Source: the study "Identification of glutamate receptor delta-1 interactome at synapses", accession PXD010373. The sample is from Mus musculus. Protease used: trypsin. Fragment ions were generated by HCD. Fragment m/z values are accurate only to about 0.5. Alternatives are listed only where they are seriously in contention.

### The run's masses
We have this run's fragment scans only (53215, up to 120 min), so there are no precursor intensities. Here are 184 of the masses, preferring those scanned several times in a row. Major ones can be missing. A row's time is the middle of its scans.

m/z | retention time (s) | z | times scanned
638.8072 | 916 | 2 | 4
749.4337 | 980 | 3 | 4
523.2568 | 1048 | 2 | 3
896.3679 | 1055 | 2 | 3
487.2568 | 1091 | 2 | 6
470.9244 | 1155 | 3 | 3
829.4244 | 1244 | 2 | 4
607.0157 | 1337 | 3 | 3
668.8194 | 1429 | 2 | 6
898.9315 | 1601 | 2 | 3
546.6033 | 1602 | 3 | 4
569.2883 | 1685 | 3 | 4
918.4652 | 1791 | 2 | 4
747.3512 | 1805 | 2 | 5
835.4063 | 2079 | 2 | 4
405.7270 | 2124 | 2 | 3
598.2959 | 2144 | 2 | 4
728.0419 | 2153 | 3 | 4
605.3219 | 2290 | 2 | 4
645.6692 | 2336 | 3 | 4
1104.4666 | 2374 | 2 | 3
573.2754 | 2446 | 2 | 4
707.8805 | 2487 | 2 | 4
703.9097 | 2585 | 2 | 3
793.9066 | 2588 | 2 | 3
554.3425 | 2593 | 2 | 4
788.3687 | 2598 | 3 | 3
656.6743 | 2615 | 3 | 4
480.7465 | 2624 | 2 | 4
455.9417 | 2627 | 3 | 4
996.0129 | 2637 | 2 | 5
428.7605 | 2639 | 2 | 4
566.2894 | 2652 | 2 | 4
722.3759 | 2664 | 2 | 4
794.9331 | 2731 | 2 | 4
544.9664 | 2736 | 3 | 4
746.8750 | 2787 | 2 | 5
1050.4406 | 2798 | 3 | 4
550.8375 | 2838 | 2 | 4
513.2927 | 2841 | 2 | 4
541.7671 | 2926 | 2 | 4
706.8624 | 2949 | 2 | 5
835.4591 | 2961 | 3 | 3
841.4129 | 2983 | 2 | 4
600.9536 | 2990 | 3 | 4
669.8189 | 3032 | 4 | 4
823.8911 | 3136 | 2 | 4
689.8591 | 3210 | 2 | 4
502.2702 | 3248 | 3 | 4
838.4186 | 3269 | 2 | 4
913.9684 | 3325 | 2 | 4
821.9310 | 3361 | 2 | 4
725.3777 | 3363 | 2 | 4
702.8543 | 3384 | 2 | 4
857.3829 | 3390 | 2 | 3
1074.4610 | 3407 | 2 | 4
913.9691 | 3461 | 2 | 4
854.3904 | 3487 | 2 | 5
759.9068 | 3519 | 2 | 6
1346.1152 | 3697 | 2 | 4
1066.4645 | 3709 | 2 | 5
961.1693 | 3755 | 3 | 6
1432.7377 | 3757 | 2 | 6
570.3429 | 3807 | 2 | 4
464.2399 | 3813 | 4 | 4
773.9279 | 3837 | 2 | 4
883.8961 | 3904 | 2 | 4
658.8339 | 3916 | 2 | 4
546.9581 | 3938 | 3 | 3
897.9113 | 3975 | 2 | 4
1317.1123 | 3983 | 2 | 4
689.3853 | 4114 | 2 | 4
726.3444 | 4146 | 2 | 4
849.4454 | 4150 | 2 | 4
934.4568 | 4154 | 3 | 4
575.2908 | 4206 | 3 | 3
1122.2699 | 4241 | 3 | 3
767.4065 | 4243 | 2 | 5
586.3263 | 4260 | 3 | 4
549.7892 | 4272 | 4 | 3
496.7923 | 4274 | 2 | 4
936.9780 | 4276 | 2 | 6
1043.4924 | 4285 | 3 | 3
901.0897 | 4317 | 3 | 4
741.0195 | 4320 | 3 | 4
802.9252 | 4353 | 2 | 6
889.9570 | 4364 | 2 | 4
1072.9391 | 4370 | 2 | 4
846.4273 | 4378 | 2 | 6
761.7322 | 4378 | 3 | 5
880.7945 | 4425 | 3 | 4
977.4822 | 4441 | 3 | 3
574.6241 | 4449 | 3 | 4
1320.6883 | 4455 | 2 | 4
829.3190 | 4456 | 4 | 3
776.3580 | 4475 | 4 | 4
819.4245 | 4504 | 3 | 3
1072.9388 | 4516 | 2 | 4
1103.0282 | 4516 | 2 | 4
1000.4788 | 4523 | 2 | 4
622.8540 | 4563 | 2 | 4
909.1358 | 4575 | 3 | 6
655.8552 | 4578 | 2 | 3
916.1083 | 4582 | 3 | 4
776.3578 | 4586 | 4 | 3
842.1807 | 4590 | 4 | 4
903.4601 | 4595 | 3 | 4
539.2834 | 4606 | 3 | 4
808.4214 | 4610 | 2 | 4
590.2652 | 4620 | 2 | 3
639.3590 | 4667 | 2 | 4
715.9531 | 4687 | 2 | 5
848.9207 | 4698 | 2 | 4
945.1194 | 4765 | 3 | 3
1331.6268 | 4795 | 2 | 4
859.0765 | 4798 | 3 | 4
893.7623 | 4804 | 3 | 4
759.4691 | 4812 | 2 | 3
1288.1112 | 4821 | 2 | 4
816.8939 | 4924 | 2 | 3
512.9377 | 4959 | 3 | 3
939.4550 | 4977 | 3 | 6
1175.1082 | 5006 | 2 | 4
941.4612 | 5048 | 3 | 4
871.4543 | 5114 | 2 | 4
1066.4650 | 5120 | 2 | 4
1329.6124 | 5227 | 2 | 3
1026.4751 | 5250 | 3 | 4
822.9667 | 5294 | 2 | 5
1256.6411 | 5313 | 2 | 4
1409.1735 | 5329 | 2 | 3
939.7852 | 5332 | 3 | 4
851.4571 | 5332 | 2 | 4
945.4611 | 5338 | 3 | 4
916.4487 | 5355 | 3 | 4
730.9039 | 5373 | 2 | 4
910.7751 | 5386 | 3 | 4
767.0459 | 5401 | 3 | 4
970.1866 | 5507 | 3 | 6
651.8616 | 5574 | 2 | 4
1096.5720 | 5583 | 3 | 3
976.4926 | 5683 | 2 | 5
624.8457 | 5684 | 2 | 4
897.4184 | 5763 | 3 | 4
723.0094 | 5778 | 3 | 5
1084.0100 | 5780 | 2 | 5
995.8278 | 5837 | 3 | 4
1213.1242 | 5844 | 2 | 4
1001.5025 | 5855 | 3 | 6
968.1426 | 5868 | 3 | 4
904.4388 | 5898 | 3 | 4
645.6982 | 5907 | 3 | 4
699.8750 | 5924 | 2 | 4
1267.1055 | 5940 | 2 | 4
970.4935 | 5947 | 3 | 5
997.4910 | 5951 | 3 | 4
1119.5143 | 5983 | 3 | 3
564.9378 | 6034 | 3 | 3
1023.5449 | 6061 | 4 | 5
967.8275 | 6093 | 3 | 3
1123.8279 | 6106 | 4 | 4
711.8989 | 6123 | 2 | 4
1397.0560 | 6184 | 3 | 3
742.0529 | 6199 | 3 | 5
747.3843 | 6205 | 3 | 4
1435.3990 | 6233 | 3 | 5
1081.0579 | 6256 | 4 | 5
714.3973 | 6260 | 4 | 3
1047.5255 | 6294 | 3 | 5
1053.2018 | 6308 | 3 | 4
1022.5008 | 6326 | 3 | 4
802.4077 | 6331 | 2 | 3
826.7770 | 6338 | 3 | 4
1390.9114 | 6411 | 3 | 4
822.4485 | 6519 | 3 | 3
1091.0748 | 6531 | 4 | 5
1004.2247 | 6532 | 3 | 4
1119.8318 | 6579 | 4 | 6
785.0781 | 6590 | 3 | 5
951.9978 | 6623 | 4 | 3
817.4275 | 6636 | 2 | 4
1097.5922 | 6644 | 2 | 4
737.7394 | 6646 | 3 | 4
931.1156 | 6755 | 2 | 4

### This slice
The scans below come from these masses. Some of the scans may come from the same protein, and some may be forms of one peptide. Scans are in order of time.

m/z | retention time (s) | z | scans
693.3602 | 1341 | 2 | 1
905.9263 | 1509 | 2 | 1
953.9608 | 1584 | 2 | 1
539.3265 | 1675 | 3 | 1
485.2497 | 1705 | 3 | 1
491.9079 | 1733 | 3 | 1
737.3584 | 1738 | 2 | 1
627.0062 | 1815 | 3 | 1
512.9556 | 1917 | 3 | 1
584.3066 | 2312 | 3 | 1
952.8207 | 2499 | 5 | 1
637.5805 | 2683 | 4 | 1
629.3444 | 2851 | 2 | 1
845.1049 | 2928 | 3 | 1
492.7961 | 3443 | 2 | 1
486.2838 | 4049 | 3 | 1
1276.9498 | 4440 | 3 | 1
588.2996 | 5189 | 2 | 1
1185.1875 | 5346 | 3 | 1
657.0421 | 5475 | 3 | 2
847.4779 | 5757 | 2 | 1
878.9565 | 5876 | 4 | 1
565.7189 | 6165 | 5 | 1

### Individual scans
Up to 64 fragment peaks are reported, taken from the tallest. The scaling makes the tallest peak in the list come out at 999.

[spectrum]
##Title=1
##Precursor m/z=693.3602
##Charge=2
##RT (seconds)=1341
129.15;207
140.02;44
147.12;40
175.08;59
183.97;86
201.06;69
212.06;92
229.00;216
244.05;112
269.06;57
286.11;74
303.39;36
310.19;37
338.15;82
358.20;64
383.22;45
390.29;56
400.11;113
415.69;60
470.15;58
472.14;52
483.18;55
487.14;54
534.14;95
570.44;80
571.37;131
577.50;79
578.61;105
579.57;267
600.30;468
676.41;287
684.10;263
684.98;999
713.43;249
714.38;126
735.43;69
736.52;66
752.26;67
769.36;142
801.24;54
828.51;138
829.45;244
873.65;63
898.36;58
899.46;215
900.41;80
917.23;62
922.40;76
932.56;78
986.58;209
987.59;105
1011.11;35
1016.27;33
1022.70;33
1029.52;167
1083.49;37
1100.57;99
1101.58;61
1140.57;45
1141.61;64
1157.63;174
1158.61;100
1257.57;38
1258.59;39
Peaks accounted for: 129.15 y1-H2O | 147.12 y1 | 201.06 a2 | 212.06 b2-NH3 | 229.00 b2 | 269.06 b3-NH3 | 383.22 b4-NH3 | 390.29 y3 | 400.11 b4 | 470.15 b5-NH3 | 487.14 b5 | 570.44 y11-H2O(2+) | 579.57 y11(2+) | 600.30 y5 | 684.10 prec-H2O(2+) | 713.43 y6 | 714.38 y6+i | 769.36 b8-NH3 | 828.51 y7 | 899.46 y8 | 900.41 y8+i | 986.58 y9 | 987.59 y9+i | 1100.57 y10 | 1101.58 y10+i | 1140.57 y11-NH3 | 1157.63 y11 | 1158.61 y11+i
Sequences that fit:
1. NNGNSADLPLSRK [very strong, 99%]
Protein: OTU domain-containing protein 4 (Otud4, B2RRE7)

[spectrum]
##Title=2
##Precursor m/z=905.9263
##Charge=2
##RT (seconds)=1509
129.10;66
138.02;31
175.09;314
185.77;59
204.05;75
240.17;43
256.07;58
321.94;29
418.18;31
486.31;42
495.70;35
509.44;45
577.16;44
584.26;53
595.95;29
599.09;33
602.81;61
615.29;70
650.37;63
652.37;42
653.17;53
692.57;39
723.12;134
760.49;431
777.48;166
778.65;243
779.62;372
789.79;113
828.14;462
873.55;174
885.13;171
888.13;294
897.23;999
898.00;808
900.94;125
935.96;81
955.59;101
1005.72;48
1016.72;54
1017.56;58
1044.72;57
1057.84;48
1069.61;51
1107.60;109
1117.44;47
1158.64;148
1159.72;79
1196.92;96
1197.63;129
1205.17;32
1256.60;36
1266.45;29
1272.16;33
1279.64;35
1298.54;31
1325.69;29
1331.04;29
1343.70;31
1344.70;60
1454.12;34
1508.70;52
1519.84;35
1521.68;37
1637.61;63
Peaks accounted for: 175.09 y1 | 418.18 y3 | 486.31 b4 | 615.29 b5 | 777.48 y6-NH3 | 888.13 b7 | 897.23 prec-H2O(2+) | 1017.56 b8 | 1325.69 y10
Sequences that fit:
1. SLREESWEYGRNER [strong, 90%]
Protein: Putative RNA-binding protein Luc7-like 1 (Luc7l, Q9CYI4)

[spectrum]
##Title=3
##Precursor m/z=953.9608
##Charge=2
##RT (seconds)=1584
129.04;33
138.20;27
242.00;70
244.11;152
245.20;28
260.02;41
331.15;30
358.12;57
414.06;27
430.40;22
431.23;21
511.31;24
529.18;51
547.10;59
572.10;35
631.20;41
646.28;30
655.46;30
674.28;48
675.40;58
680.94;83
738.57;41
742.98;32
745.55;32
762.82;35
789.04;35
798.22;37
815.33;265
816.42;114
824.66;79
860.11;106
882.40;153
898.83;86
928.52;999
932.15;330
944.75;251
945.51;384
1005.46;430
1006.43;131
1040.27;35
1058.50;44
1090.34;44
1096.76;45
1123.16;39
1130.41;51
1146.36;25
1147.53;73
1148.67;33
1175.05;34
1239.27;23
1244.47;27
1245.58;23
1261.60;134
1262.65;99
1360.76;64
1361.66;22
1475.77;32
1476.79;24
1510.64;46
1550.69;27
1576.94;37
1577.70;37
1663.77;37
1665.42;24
Peaks accounted for: 129.04 y1-H2O | 242.00 b3-H2O | 244.11 y2 | 260.02 b3 | 331.15 b4 | 358.12 y3 | 414.06 b5-H2O | 529.18 b6-H2O | 547.10 b6 | 646.28 b7 | 680.94 y13(2+) | 789.04 y15(2+) | 798.22 y8-NH3 | 815.33 y8 | 816.42 y8+i | 860.11 y17(2+) | 944.75 prec-H2O(2+) | 1130.41 y11-NH3 | 1147.53 y11 | 1148.67 y11+i | 1244.47 y12-NH3 | 1245.58 y12-NH3+i | 1261.60 y12 | 1262.65 y12+i | 1360.76 y13 | 1361.66 y13+i | 1475.77 y14 | 1476.79 y14+i | 1663.77 b17
Sequences that fit:
1. STAATDVNGFKPSGSENPK [very strong, 99%]
Protein: OTU domain-containing protein 4 (Otud4, B2RRE7)

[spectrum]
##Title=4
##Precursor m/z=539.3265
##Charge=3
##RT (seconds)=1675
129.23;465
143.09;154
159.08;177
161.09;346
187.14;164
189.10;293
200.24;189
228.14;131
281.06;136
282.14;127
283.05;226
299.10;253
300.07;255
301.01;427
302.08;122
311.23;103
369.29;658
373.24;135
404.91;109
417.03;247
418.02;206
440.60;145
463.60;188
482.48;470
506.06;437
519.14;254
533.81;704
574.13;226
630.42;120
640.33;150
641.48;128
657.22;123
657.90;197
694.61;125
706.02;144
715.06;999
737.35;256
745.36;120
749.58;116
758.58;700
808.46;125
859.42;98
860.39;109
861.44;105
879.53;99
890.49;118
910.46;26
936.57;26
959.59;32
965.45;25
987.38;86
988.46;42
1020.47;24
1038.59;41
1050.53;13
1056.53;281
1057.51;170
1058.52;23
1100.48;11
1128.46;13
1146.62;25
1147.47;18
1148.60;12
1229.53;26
Peaks accounted for: 200.24 a2 | 228.14 b2 | 369.29 y3 | 404.91 y8(2+) or b7(2+) | 417.03 b12(3+) | 440.60 b8(2+) | 482.48 y4 | 533.81 prec-H2O(3+) | 574.13 y11(2+) | 640.33 y6 | 737.35 y7 | 808.46 y8 or b7 | 879.53 b8 | 936.57 y9 | 959.59 b9-NH3 | 1146.62 y11 | 1147.47 y11+i
Sequences that fit:
1. NLNKPIKAPSALPPR [very strong, 99%]
Protein: OTU domain-containing protein 4 (Otud4, B2RRE7)

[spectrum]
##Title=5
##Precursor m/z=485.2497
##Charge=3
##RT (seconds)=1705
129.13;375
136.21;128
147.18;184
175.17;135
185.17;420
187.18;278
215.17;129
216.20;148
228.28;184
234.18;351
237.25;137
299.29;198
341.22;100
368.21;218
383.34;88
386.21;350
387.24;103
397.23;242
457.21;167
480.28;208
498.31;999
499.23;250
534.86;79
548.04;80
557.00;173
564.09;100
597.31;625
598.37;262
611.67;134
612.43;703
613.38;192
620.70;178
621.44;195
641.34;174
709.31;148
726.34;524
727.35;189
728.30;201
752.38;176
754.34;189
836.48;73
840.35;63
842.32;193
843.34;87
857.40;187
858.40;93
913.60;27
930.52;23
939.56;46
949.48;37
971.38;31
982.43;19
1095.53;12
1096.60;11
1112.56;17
Peaks accounted for: 129.13 y1-H2O | 136.21 imm. Y | 147.18 y1 | 216.20 y2-H2O | 234.18 y2 | 299.29 b3 or y5(2+) | 368.21 b4-H2O | 386.21 b4 | 387.24 b4+i | 397.23 y3 | 480.28 y4-H2O | 498.31 y4 | 499.23 y4+i | 534.86 y9(2+) | 597.31 y5 | 598.37 y5+i | 612.43 b6 | 613.38 b6+i | 709.31 b7-NH3 | 726.34 b7 | 727.35 b7+i | 728.30 y6 | 840.35 b8-NH3 | 842.32 y7 | 843.34 y7+i | 857.40 b8 | 858.40 b8+i | 939.56 b9-NH3 | 971.38 y8
Sequences that fit:
1. KAVSPENMVTYSK [very strong, 99%]
Protein: OX-2 membrane glycoprotein (Cd200, O54901)

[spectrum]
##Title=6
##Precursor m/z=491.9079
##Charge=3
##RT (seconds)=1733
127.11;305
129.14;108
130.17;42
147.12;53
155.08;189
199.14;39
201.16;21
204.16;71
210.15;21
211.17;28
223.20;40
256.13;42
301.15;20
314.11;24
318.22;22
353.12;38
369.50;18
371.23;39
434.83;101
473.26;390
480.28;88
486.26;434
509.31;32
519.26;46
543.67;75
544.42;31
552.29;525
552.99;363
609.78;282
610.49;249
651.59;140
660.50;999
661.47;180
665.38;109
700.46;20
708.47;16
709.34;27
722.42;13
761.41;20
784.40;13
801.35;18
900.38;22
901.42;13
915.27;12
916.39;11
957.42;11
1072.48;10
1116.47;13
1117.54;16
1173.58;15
Peaks accounted for: 127.11 a2 | 129.14 y1-H2O | 147.12 y1 | 155.08 b2 | 204.16 y2 | 256.13 b3 | 301.15 y3-NH3 | 318.22 y3 | 353.12 b4-H2O | 371.23 b4 | 434.83 y11-H2O(3+) | 473.26 y12(3+) | 486.26 prec-H2O(3+) | 519.26 y5 | 552.29 y9(2+) | 609.78 y10(2+) | 651.59 y11-H2O(2+) | 660.50 y11(2+) | 709.34 y12(2+) | 761.41 y7 | 900.38 y8-NH3 | 901.42 y8-NH3+i
Sequences that fit:
1. GPTDWRLENSNGK [very strong, 99%]
Protein: Putative RNA-binding protein Luc7-like 1 (Luc7l, Q9CYI4)

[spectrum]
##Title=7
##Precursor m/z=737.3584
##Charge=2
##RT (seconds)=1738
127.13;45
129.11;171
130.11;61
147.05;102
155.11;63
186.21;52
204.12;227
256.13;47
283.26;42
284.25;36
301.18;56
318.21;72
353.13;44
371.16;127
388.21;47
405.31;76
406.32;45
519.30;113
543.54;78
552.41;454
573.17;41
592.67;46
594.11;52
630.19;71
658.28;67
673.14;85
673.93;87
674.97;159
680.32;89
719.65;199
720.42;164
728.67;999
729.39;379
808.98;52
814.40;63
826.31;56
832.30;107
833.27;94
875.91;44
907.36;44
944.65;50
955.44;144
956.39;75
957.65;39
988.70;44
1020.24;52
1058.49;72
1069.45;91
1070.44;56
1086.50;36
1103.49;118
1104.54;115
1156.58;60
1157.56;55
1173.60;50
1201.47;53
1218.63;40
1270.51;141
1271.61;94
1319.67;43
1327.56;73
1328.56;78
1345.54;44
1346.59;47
Same neutral mass as scan 6, at another charge and at about the same time. Recurring here: scan 6's b2, b3, b4, y1, y2, y3, y5 and y9(2+).
Peaks accounted for: 127.13 a2 | 129.11 y1-H2O | 147.05 y1 | 155.11 b2 | 204.12 y2 | 256.13 b3 | 301.18 y3-NH3 | 318.21 y3 | 353.13 b4-H2O | 371.16 b4 | 388.21 y4-NH3 | 405.31 y4 | 519.30 y5 | 552.41 y9(2+) | 630.19 y6-H2O | 728.67 prec-H2O(2+) | 826.31 b7 | 955.44 b8 | 956.39 b8+i | 1069.45 b9 | 1070.44 b9+i | 1086.50 y9-NH3 | 1103.49 y9 | 1156.58 b10 | 1157.56 b10+i | 1201.47 y10-NH3 | 1218.63 y10 | 1270.51 b11 | 1271.61 b11+i | 1319.67 y11 | 1327.56 b12
Sequences that fit:
1. GPTDWRLENSNGK [very strong, 99%]
Protein: Putative RNA-binding protein Luc7-like 1 (Luc7l, Q9CYI4)

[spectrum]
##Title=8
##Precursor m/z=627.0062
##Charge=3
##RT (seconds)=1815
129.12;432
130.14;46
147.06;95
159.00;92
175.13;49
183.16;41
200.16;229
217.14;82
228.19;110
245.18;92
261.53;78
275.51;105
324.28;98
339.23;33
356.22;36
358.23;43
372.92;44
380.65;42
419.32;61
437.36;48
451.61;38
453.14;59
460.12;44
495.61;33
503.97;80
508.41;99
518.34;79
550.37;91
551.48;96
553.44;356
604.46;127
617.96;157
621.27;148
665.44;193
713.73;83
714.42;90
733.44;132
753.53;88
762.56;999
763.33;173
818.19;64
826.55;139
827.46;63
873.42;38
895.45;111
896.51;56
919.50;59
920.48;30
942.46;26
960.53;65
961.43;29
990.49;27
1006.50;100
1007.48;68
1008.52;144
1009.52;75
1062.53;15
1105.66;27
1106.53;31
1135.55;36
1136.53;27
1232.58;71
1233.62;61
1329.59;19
Peaks accounted for: 129.12 y1-H2O | 147.06 y1 | 159.00 imm. W | 200.16 a2 | 228.19 b2 | 324.28 b6(2+) | 339.23 b3-NH3 | 356.22 b3 | 372.92 b7(2+) | 419.32 y4 | 437.36 b8(2+) | 503.97 y9(2+) | 518.34 y5 | 550.37 b5 | 551.48 y15(3+) | 621.27 prec-H2O(3+) | 665.44 y12(2+) | 713.73 y13(2+) | 733.44 y7 | 753.53 y14-H2O(2+) | 762.56 y14(2+) | 826.55 y15(2+) | 873.42 b8 | 919.50 y8 | 920.48 y8+i | 942.46 b9-H2O | 960.53 b9 | 961.43 b9+i | 1006.50 y9 | 1007.48 y9+i | 1135.55 y10 | 1136.53 y10+i | 1232.58 y11 | 1233.62 y11+i | 1329.59 y12
Sequences that fit:
1. NLKPPPPESWNTVSGKK [very strong, 99%]
Protein: OTU domain-containing protein 4 (Otud4, B2RRE7)

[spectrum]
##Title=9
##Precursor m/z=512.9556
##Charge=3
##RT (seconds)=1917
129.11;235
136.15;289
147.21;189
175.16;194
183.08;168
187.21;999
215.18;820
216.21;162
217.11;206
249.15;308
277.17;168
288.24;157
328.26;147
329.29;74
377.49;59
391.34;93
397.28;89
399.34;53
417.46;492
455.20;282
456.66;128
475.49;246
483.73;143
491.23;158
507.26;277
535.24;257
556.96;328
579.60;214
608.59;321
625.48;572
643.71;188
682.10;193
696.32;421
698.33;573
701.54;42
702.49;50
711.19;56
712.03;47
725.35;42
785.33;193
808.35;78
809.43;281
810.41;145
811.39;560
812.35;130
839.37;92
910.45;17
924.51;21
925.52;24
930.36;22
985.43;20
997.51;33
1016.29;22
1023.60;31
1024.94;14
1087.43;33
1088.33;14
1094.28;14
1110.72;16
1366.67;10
Peaks accounted for: 147.21 a2 | 175.16 y1 or b2 | 288.24 y2 or b3 | 391.34 b7(2+) | 397.28 a4 | 399.34 y3-H2O | 417.46 y3 | 455.20 b12(3+) or y11(3+) | 456.66 y7(2+) | 556.96 y9(2+) | 643.71 y5 | 682.10 y11(2+) or b12(2+) | 725.35 y12(2+) | 1023.60 b9
Sequences that fit:
1. SSIHVTRLEPELR [very strong, 99%]
Protein: Sideroflexin-3 (Sfxn3, Q91V61)

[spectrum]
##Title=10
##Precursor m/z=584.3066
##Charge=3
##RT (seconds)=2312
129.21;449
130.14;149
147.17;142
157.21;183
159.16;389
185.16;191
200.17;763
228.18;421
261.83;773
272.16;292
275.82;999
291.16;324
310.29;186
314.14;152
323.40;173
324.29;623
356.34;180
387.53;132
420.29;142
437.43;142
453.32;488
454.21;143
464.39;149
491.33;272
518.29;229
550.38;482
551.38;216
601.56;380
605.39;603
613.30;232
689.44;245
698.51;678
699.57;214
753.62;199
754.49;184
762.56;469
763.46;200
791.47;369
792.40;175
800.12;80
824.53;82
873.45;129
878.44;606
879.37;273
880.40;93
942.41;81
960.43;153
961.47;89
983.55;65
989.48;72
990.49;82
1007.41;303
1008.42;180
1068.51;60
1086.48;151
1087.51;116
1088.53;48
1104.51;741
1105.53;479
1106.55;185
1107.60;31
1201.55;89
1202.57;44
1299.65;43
Relative to scan 8, this peptide measures about 128.10 Da lighter. Recurring here: that scan's b2, b3, b5, b6(2+), b8, b8(2+), b9 and y1. Moved by the same mass: scan 8's y4 to 291.16 (y3 here), y7 to 605.39 (y6 here), y8 to 791.47 (y7 here), y9 to 878.44 (y8 here), y10 to 1007.41 (y9 here).
Peaks accounted for: 129.21 y1-H2O | 147.17 y1 | 159.16 imm. W | 200.17 a2 | 228.18 b2 | 275.82 b5(2+) | 291.16 y3 | 324.29 b6(2+) | 356.34 b3 | 437.43 b8(2+) | 453.32 b4 | 454.21 b4+i | 491.33 y5 | 550.38 b5 | 551.38 b5+i | 601.56 y11(2+) | 605.39 y6 | 689.44 y13-H2O(2+) | 698.51 y13(2+) | 753.62 y14-H2O(2+) | 762.56 y14(2+) | 791.47 y7 | 792.40 y7+i | 873.45 b8 | 878.44 y8 | 879.37 y8+i | 960.43 b9 | 961.47 b9+i | 989.48 y9-H2O | 990.49 y9-NH3 | 1007.41 y9 | 1008.42 y9+i | 1104.51 y10 | 1105.53 y10+i | 1201.55 y11 | 1202.57 y11+i
Sequences that fit:
1. NLKPPPPESWNTVSGK [very strong, 99%]
Protein: OTU domain-containing protein 4 (Otud4, B2RRE7)

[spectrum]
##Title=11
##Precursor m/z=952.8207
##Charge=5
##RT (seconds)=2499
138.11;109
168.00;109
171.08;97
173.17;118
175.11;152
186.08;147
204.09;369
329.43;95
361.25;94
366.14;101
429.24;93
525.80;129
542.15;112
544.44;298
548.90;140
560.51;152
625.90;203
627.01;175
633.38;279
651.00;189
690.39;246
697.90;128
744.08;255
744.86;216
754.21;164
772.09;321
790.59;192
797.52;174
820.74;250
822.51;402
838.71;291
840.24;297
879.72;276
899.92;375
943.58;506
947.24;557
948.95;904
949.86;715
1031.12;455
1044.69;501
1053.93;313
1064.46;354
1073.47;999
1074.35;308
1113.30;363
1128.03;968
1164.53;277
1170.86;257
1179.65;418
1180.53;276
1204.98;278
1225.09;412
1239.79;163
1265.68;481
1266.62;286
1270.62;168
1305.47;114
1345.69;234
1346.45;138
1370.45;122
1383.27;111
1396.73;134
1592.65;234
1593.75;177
Peaks accounted for: none
Sequences that fit: no peptide assigned

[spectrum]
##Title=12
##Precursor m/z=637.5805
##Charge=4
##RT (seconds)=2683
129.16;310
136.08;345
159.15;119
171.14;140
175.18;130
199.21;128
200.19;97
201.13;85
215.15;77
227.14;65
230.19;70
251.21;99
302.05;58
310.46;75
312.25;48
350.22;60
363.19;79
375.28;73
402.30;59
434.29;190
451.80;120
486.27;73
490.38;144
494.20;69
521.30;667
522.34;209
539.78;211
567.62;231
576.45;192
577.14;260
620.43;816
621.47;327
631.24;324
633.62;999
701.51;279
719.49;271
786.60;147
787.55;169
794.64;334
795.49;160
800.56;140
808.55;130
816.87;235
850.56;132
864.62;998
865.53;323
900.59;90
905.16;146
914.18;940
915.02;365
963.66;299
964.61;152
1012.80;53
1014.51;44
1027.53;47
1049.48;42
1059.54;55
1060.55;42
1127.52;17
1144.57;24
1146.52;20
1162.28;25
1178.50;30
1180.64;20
Peaks accounted for: 175.18 y1 | 230.19 b2 | 350.22 b3-NH3 | 363.19 y3 | 402.30 b7(2+) | 434.29 y4 | 486.27 b4-H2O | 521.30 y5 | 522.34 y5+i | 620.43 y6 | 621.47 y6+i | 701.51 y7-H2O | 719.49 y7 | 800.56 b14(2+) or y8-H2O | 864.62 b15(2+) | 905.16 b16-H2O(2+) | 914.18 b16(2+) | 963.66 b17(2+) | 1049.48 b9 | 1178.50 b10
Sequences that fit:
1. TQHHVEAFVEHLNGQVVVSASTR with an M+2 precursor [very strong, 98%]
Protein: Large ribosomal subunit protein uL18m (Mrpl18, Q9CQL5)

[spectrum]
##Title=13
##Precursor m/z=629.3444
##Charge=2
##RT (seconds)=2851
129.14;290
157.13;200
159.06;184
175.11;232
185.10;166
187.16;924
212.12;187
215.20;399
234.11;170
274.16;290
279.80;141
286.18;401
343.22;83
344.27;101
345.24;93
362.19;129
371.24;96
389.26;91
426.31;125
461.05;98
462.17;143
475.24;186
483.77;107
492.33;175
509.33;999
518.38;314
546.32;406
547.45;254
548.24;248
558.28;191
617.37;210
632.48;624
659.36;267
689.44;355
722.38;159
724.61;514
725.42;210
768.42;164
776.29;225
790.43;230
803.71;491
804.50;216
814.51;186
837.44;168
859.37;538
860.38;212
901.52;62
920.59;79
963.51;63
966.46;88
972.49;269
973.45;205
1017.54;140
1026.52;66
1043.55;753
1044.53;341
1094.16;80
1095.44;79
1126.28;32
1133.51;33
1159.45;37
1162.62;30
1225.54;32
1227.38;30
Peaks accounted for: 157.13 y1-H2O | 175.11 y1 | 187.16 a2 | 215.20 b2 | 274.16 y2 | 286.18 b3 | 371.24 a4 or y3-H2O | 389.26 y3 | 518.38 y4 | 617.37 y5 | 722.38 b7-H2O | 859.37 y7 | 860.38 y7+i | 966.46 b9-H2O | 972.49 y8 | 973.45 y8+i | 1026.52 y9-NH3 | 1043.55 y9 | 1044.53 y9+i
Sequences that fit:
1. TIALNQVEDVR [very strong, 99%]
Protein: Mitochondrial import inner membrane translocase subunit TIM50 (Timm50, Q9D880)

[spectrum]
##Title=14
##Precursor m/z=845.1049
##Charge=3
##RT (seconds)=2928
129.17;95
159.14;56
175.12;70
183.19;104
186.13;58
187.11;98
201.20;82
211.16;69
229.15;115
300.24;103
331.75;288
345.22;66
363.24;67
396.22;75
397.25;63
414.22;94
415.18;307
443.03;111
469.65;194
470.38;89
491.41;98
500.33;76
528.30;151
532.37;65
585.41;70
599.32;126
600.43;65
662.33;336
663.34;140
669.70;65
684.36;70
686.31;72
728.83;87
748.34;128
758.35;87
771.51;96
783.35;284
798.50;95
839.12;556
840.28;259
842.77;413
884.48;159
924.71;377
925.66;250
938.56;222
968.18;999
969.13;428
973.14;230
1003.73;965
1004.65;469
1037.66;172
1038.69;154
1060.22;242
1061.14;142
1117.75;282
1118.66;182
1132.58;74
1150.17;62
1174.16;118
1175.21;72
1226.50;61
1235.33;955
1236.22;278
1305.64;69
Peaks accounted for: 159.14 a2 | 175.12 y1 | 187.11 b2 | 300.24 b3 | 415.18 b4 | 500.33 a5 | 528.30 b5 | 599.32 b6 | 600.43 b6+i | 669.70 y20(3+) | 686.31 b7 | 783.35 y23(3+) | 798.50 b17(2+) | 839.12 prec-H2O(3+) | 924.71 y18(2+) | 938.56 y8 | 968.18 y19(2+) | 1003.73 y20(2+) | 1060.22 y21(2+) | 1117.75 y22(2+) | 1132.58 y10 | 1174.16 y23(2+)
Sequences that fit:
1. ADIDLASGSSAVEGKGHPPTQILNR [strong, 90%]
Protein: OTU domain-containing protein 4 (Otud4, B2RRE7)

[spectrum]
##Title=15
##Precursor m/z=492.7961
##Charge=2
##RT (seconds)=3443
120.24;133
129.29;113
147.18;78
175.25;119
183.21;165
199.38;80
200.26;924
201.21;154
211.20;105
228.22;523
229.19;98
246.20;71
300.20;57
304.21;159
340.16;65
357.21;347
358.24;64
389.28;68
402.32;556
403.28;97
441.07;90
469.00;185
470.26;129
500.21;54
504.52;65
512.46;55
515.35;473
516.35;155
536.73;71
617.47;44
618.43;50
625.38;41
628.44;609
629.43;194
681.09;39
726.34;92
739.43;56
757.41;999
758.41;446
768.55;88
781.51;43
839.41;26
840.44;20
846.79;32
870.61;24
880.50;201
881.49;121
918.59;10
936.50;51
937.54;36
Peaks accounted for: 175.25 y1 | 200.26 a2 | 211.20 b2-NH3 | 228.22 b2 or y2-H2O | 246.20 y2 | 340.16 b3-NH3 | 357.21 b3 | 358.24 b3+i | 402.32 y4 | 403.28 y4+i | 470.26 b4 | 515.35 y5 | 516.35 y5+i | 628.44 y6 | 629.43 y6+i | 757.41 y7 | 758.41 y7+i | 870.61 y8
Sequences that fit:
1. NLELLGVAR [very strong, 98%]
Protein: Large ribosomal subunit protein uL18m (Mrpl18, Q9CQL5)

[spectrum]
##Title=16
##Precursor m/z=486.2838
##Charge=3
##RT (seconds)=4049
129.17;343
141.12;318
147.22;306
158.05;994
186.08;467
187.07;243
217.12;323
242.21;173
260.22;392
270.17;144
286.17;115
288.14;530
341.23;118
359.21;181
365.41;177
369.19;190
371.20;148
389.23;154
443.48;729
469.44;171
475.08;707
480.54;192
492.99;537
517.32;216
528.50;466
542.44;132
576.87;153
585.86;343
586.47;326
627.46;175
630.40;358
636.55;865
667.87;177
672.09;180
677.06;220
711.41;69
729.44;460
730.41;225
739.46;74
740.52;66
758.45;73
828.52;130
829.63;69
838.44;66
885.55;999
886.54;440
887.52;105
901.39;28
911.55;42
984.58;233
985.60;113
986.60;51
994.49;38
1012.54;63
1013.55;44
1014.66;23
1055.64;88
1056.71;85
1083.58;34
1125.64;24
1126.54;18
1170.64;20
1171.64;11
Peaks accounted for: 129.17 y1-H2O | 147.22 y1 | 158.05 a2 | 186.08 b2 | 242.21 y2-H2O | 260.22 y2 | 270.17 b3-NH3 | 365.41 y6(2+) | 371.20 y3-H2O | 389.23 y3 | 443.48 y8(2+) | 480.54 prec-H2O(3+) | 492.99 y9(2+) | 517.32 y4 | 528.50 y10(2+) | 576.87 y11-H2O(2+) | 585.86 y11(2+) | 627.46 y12-H2O(2+) | 630.40 y5 | 636.55 y12(2+) | 672.09 y13(2+) | 729.44 y6 | 730.41 y6+i | 828.52 y7 | 829.63 y7+i | 885.55 y8 | 886.54 y8+i | 984.58 y9 | 985.60 y9+i | 1055.64 y10 | 1170.64 y11 | 1171.64 y11+i
Sequences that fit:
1. NATDAVGVVLKELK [very strong, 99%]
Protein: Small ribosomal subunit protein mS29 (Dap3, Q9ER88)

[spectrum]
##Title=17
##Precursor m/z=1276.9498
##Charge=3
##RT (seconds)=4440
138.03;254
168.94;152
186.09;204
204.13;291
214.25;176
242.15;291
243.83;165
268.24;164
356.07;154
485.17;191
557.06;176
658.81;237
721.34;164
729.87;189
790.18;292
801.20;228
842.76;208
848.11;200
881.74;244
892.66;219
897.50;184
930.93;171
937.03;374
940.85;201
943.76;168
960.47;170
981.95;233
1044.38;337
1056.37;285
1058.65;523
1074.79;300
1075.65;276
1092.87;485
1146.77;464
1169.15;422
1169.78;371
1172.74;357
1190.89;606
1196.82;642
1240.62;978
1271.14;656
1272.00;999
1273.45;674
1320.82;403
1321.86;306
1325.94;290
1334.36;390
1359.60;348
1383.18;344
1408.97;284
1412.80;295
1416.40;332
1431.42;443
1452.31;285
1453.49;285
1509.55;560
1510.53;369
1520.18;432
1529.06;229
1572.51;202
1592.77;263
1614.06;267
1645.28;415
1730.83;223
Peaks accounted for: 214.25 a3 | 242.15 b3 | 485.17 b5 | 1058.65 y10 | 1074.79 y21(2+) | 1196.82 y37(3+) | 1271.14 prec-H2O(3+) | 1320.82 b29(2+) | 1359.60 y28(2+) | 1416.40 y29(2+) | 1452.31 y30(2+) | 1509.55 y31(2+) | 1529.06 b33(2+) | 1592.77 b18-NH3
Sequences that fit:
1. GALQDGPTADANGLASVAASSAERSPGTSMN[Deamidated]GLEEPSIAK [very weak, 30%]
2. other [moderate, 70%]
Protein: [F-actin]-monooxygenase MICAL3 (Mical3, Q8CJ19), if the peptide is right

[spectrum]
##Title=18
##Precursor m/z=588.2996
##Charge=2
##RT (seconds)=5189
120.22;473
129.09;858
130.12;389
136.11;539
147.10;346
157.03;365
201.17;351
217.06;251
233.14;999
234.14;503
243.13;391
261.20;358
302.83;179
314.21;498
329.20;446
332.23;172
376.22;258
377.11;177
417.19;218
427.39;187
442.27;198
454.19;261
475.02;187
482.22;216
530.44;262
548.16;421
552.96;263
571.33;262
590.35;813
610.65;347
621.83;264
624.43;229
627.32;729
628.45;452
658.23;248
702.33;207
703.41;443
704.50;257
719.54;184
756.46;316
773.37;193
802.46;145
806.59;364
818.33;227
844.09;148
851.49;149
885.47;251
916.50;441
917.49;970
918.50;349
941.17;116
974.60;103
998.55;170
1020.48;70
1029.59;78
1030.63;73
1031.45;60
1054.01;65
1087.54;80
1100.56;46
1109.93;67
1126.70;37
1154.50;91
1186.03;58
Peaks accounted for: none
Sequences that fit: no confident match

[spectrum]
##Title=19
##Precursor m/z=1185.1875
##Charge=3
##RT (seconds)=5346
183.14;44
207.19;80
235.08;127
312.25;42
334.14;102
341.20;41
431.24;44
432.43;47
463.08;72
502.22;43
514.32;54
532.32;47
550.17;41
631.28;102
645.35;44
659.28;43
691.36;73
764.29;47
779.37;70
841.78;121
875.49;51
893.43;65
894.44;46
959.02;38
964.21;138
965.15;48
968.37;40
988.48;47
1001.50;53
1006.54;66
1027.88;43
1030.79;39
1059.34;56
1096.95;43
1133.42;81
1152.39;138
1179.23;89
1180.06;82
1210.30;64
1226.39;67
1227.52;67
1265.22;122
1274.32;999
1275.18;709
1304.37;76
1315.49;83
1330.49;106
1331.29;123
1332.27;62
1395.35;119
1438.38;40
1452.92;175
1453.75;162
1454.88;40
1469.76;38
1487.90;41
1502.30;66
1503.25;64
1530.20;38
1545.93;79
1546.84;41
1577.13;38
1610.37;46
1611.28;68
Peaks accounted for: 207.19 a2 | 235.08 b2 | 334.14 b3 | 463.08 b4 | 532.32 b5-H2O | 550.17 b5 | 631.28 b6-H2O | 691.36 y6 | 764.29 b7 | 779.37 y13(2+) | 875.49 b8-H2O | 893.43 b8 | 894.44 b8+i | 988.48 b9-H2O | 1001.50 y17(2+) | 1006.54 b9 | 1152.39 y20(2+) | 1179.23 prec-H2O(3+) | 1265.22 y22-H2O(2+) | 1274.32 y22(2+) | 1330.49 y23(2+) | 1395.35 y24(2+) | 1452.92 y25(2+) | 1502.30 y26(2+) | 1545.93 y27(2+) | 1610.37 y28(2+)
Sequences that fit:
1. SFVESVDEIPFADDVEDTYDDKTEDSSLQEK with an M+1 precursor [moderate, 70%]
2. other [very weak, 30%]
Protein: [F-actin]-monooxygenase MICAL3 (Mical3, Q8CJ19), if the peptide is right

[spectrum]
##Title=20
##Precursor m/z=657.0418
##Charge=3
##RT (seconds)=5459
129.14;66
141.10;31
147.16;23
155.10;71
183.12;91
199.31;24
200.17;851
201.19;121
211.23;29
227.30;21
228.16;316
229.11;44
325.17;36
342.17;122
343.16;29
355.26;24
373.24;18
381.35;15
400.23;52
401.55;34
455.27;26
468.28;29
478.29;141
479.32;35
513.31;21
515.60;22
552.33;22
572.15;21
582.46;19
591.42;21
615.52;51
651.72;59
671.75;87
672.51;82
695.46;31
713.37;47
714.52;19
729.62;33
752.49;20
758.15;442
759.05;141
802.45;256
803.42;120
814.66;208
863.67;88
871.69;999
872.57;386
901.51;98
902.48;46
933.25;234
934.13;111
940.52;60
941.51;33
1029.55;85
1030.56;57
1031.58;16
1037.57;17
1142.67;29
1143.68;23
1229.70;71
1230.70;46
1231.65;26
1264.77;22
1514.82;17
Peaks accounted for: 129.14 y1-H2O | 147.16 y1 | 200.17 a2 | 228.16 b2 | 325.17 b3-NH3 | 342.17 b3 | 455.27 b4 | 478.29 y4 | 479.32 y4+i | 515.60 y9(2+) | 591.42 y5 | 615.52 y11(2+) | 671.75 y12(2+) | 729.62 y13(2+) | 758.15 y14(2+) | 802.45 y7 | 803.42 y7+i | 814.66 y15(2+) | 871.69 y16(2+) | 901.51 y8 | 902.48 y8+i | 940.52 b9 | 941.51 b9+i | 1029.55 y9 | 1030.56 y9+i | 1142.67 y10 | 1143.68 y10+i | 1229.70 y11 | 1230.70 y11+i | 1264.77 b12 | 1514.82 y14
Sequences that fit:
1. NINIGDISIKVPNLPSFK [very strong, 99%]
Protein: AP-3 complex subunit sigma-1 (Ap3s1, Q9DCR2)

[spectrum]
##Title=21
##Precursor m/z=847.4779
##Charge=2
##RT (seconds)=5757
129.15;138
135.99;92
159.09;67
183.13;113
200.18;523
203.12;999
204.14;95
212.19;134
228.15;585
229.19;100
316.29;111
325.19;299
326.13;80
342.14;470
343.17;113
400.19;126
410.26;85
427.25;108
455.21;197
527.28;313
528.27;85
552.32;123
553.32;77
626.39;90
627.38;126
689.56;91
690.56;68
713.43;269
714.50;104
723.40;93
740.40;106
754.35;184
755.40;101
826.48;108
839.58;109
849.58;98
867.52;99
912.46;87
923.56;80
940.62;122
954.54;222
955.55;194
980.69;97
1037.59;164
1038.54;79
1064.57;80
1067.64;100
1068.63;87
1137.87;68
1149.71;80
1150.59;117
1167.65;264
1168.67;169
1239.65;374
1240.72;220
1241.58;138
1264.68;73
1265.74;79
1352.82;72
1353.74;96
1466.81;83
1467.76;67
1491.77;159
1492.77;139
Against scan 20, this peptide measures about 275.16 Da lighter. The peaks in common include scan 20's b2, b3, b4, b9 and b12. Moved by the same mass: scan 20's y4 to 203.12 (y2 here), y5 to 316.29 (y3 here), y7 to 527.28 (y5 here), y8 to 626.39 (y6 here), y9 to 754.35 (y7 here).
Peaks accounted for: 200.18 a2 | 203.12 y2 | 228.15 b2 | 316.29 y3 | 325.19 b3-NH3 | 342.14 b3 | 427.25 a4 | 455.21 b4 | 527.28 y5 | 528.27 y5+i | 626.39 y6 | 627.38 b6 | 723.40 b7-NH3 | 740.40 b7 | 754.35 y7 | 755.40 y7+i | 849.58 y8-H2O | 867.52 y8 | 912.46 a9 | 923.56 b9-NH3 | 940.62 b9 | 954.54 y9 | 1067.64 y10 | 1068.63 b10 | 1149.71 b11-H2O | 1150.59 b11-NH3 | 1167.65 b11 | 1168.67 b11+i | 1239.65 y12 | 1240.72 y12+i | 1264.68 b12 | 1352.82 y13 | 1466.81 y14 | 1467.76 y14+i | 1491.77 b14 | 1492.77 b14+i
Sequences that fit:
1. NINIGDISIKVPNLPS [very strong, 99%]
Protein: AP-3 complex subunit sigma-1 (Ap3s1, Q9DCR2)

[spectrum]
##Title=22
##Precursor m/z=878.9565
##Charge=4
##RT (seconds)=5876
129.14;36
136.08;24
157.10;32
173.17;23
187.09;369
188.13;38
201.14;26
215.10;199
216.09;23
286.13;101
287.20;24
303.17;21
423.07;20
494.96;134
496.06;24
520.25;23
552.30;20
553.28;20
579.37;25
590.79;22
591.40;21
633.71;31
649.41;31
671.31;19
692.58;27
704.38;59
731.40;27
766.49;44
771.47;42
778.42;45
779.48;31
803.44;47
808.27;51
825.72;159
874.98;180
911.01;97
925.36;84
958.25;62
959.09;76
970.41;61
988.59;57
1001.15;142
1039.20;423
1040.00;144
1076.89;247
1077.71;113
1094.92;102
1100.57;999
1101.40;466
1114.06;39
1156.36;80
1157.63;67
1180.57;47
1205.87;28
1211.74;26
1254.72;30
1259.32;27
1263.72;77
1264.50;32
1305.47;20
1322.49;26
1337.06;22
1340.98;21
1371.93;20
Peaks accounted for: 136.08 imm. Y | 157.10 y1-H2O | 187.09 a2 | 215.10 b2 | 286.13 b3 | 303.17 y2 | 494.96 y8(2+) | 552.30 y9(2+) | 649.41 y5 | 766.49 y13(2+) | 778.42 y6 | 925.36 y23(3+) | 988.59 y8 | 1001.15 y25(3+) | 1039.20 y26(3+) | 1076.89 y27(3+) | 1100.57 y28(3+) | 1205.87 b21(2+)
Sequences that fit:
1. TIALNQVEDVRTVLEHYALEDDPLEAFKQR [very strong, 99%]
Protein: Mitochondrial import inner membrane translocase subunit TIM50 (Timm50, Q9D880)

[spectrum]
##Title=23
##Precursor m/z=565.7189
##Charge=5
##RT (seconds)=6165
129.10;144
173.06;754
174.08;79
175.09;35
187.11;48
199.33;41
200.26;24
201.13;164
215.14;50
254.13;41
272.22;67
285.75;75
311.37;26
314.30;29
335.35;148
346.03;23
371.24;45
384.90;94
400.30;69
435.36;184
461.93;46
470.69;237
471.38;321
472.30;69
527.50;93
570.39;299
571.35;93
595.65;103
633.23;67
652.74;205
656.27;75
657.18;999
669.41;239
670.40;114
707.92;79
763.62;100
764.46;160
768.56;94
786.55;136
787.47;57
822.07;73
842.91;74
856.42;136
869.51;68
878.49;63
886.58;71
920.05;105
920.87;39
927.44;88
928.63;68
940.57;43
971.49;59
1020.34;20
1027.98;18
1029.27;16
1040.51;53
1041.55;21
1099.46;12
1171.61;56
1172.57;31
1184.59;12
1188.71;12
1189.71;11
Peaks accounted for: 173.06 a2 | 201.13 b2 | 254.13 y2-H2O | 272.22 y2 | 314.30 b3 | 335.35 y6(2+) | 371.24 b7(2+) | 384.90 y7(2+) | 400.30 y3 | 435.36 y8(2+) | 471.38 y4 | 472.30 y4+i | 527.50 y10(2+) | 570.39 y5 | 571.35 y5+i | 595.65 y16(3+) | 652.74 b18(3+) | 657.18 y18(3+) | 669.41 y6 | 670.40 y6+i | 707.92 b13(2+) | 763.62 y14(2+) | 768.56 y7 | 822.07 b15(2+) | 856.42 b8 | 869.51 y8 | 886.58 b16(2+) | 927.44 b9 | 940.57 y9 | 1040.51 b10 | 1041.55 b10+i | 1171.61 b11 | 1172.57 b11+i
Sequences that fit:
1. SILRVDGDALMKDVEEIATVVVAKPR [very strong, 99%]
Protein: Protein LLP homolog (Llph, Q9D945)

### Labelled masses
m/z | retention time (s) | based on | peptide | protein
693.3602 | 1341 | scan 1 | NNGNSADLPLSRK | Otud4
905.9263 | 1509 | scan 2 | SLREESWEYGRNER | Luc7l
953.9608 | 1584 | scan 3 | STAATDVNGFKPSGSENPK | Otud4
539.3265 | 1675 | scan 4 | NLNKPIKAPSALPPR | Otud4
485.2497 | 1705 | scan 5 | KAVSPENMVTYSK | Cd200
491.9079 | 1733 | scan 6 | GPTDWRLENSNGK | Luc7l
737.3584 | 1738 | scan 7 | GPTDWRLENSNGK | Luc7l
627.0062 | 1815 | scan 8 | NLKPPPPESWNTVSGKK | Otud4
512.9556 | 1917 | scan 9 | SSIHVTRLEPELR | Sfxn3
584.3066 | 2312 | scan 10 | NLKPPPPESWNTVSGK | Otud4
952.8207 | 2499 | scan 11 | unknown | -
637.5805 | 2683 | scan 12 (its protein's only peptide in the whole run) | TQHHVEAFVEHLNGQVVVSASTR with an M+2 precursor | Mrpl18 (rests on one peptide)
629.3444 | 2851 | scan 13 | TIALNQVEDVR | Timm50
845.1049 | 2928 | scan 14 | ADIDLASGSSAVEGKGHPPTQILNR | Otud4
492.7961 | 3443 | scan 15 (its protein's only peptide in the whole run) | NLELLGVAR | Mrpl18 (rests on one peptide)
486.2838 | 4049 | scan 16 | NATDAVGVVLKELK | Dap3
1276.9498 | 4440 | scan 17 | GALQDGPTADANGLASVAASSAERSPGTSMN[Deamidated]GLEEPSIAK (only a guess) | Mical3, if the peptide is right
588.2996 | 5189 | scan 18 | unknown | -
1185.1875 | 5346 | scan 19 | SFVESVDEIPFADDVEDTYDDKTEDSSLQEK with an M+1 precursor (uncertain) | Mical3, if the peptide is right
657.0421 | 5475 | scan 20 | NINIGDISIKVPNLPSFK | Ap3s1
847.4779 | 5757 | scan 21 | NINIGDISIKVPNLPS | Ap3s1
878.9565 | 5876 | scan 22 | TIALNQVEDVRTVLEHYALEDDPLEAFKQR | Timm50
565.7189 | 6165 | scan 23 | SILRVDGDALMKDVEEIATVVVAKPR | Llph

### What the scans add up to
- Scans 1, 3, 4, 8, 10 and 14: 6 peptides of OTU domain-containing protein 4 (Otud4, B2RRE7). These scans cover residues 213-244, 327-343, 364-378 and 940-964 of its 1107 residues.
- Scans 2, 6 and 7: 2 peptides of Putative RNA-binding protein Luc7-like 1 (Luc7l, Q9CYI4). These scans cover residues 331-357 of its 371 residues.
- Scans 12 and 15: 2 peptides of Large ribosomal subunit protein uL18m (Mrpl18, Q9CQL5). These scans cover residues 55-63 and 86-108 of its 180 residues.
- Scans 13 and 22: 2 peptides of Mitochondrial import inner membrane translocase subunit TIM50 (Timm50, Q9D880). These scans cover residues 285-314 of its 353 residues.
- Scans 20 and 21: 2 peptides of AP-3 complex subunit sigma-1 (Ap3s1, Q9DCR2). These scans cover residues 176-193 of its 193 residues.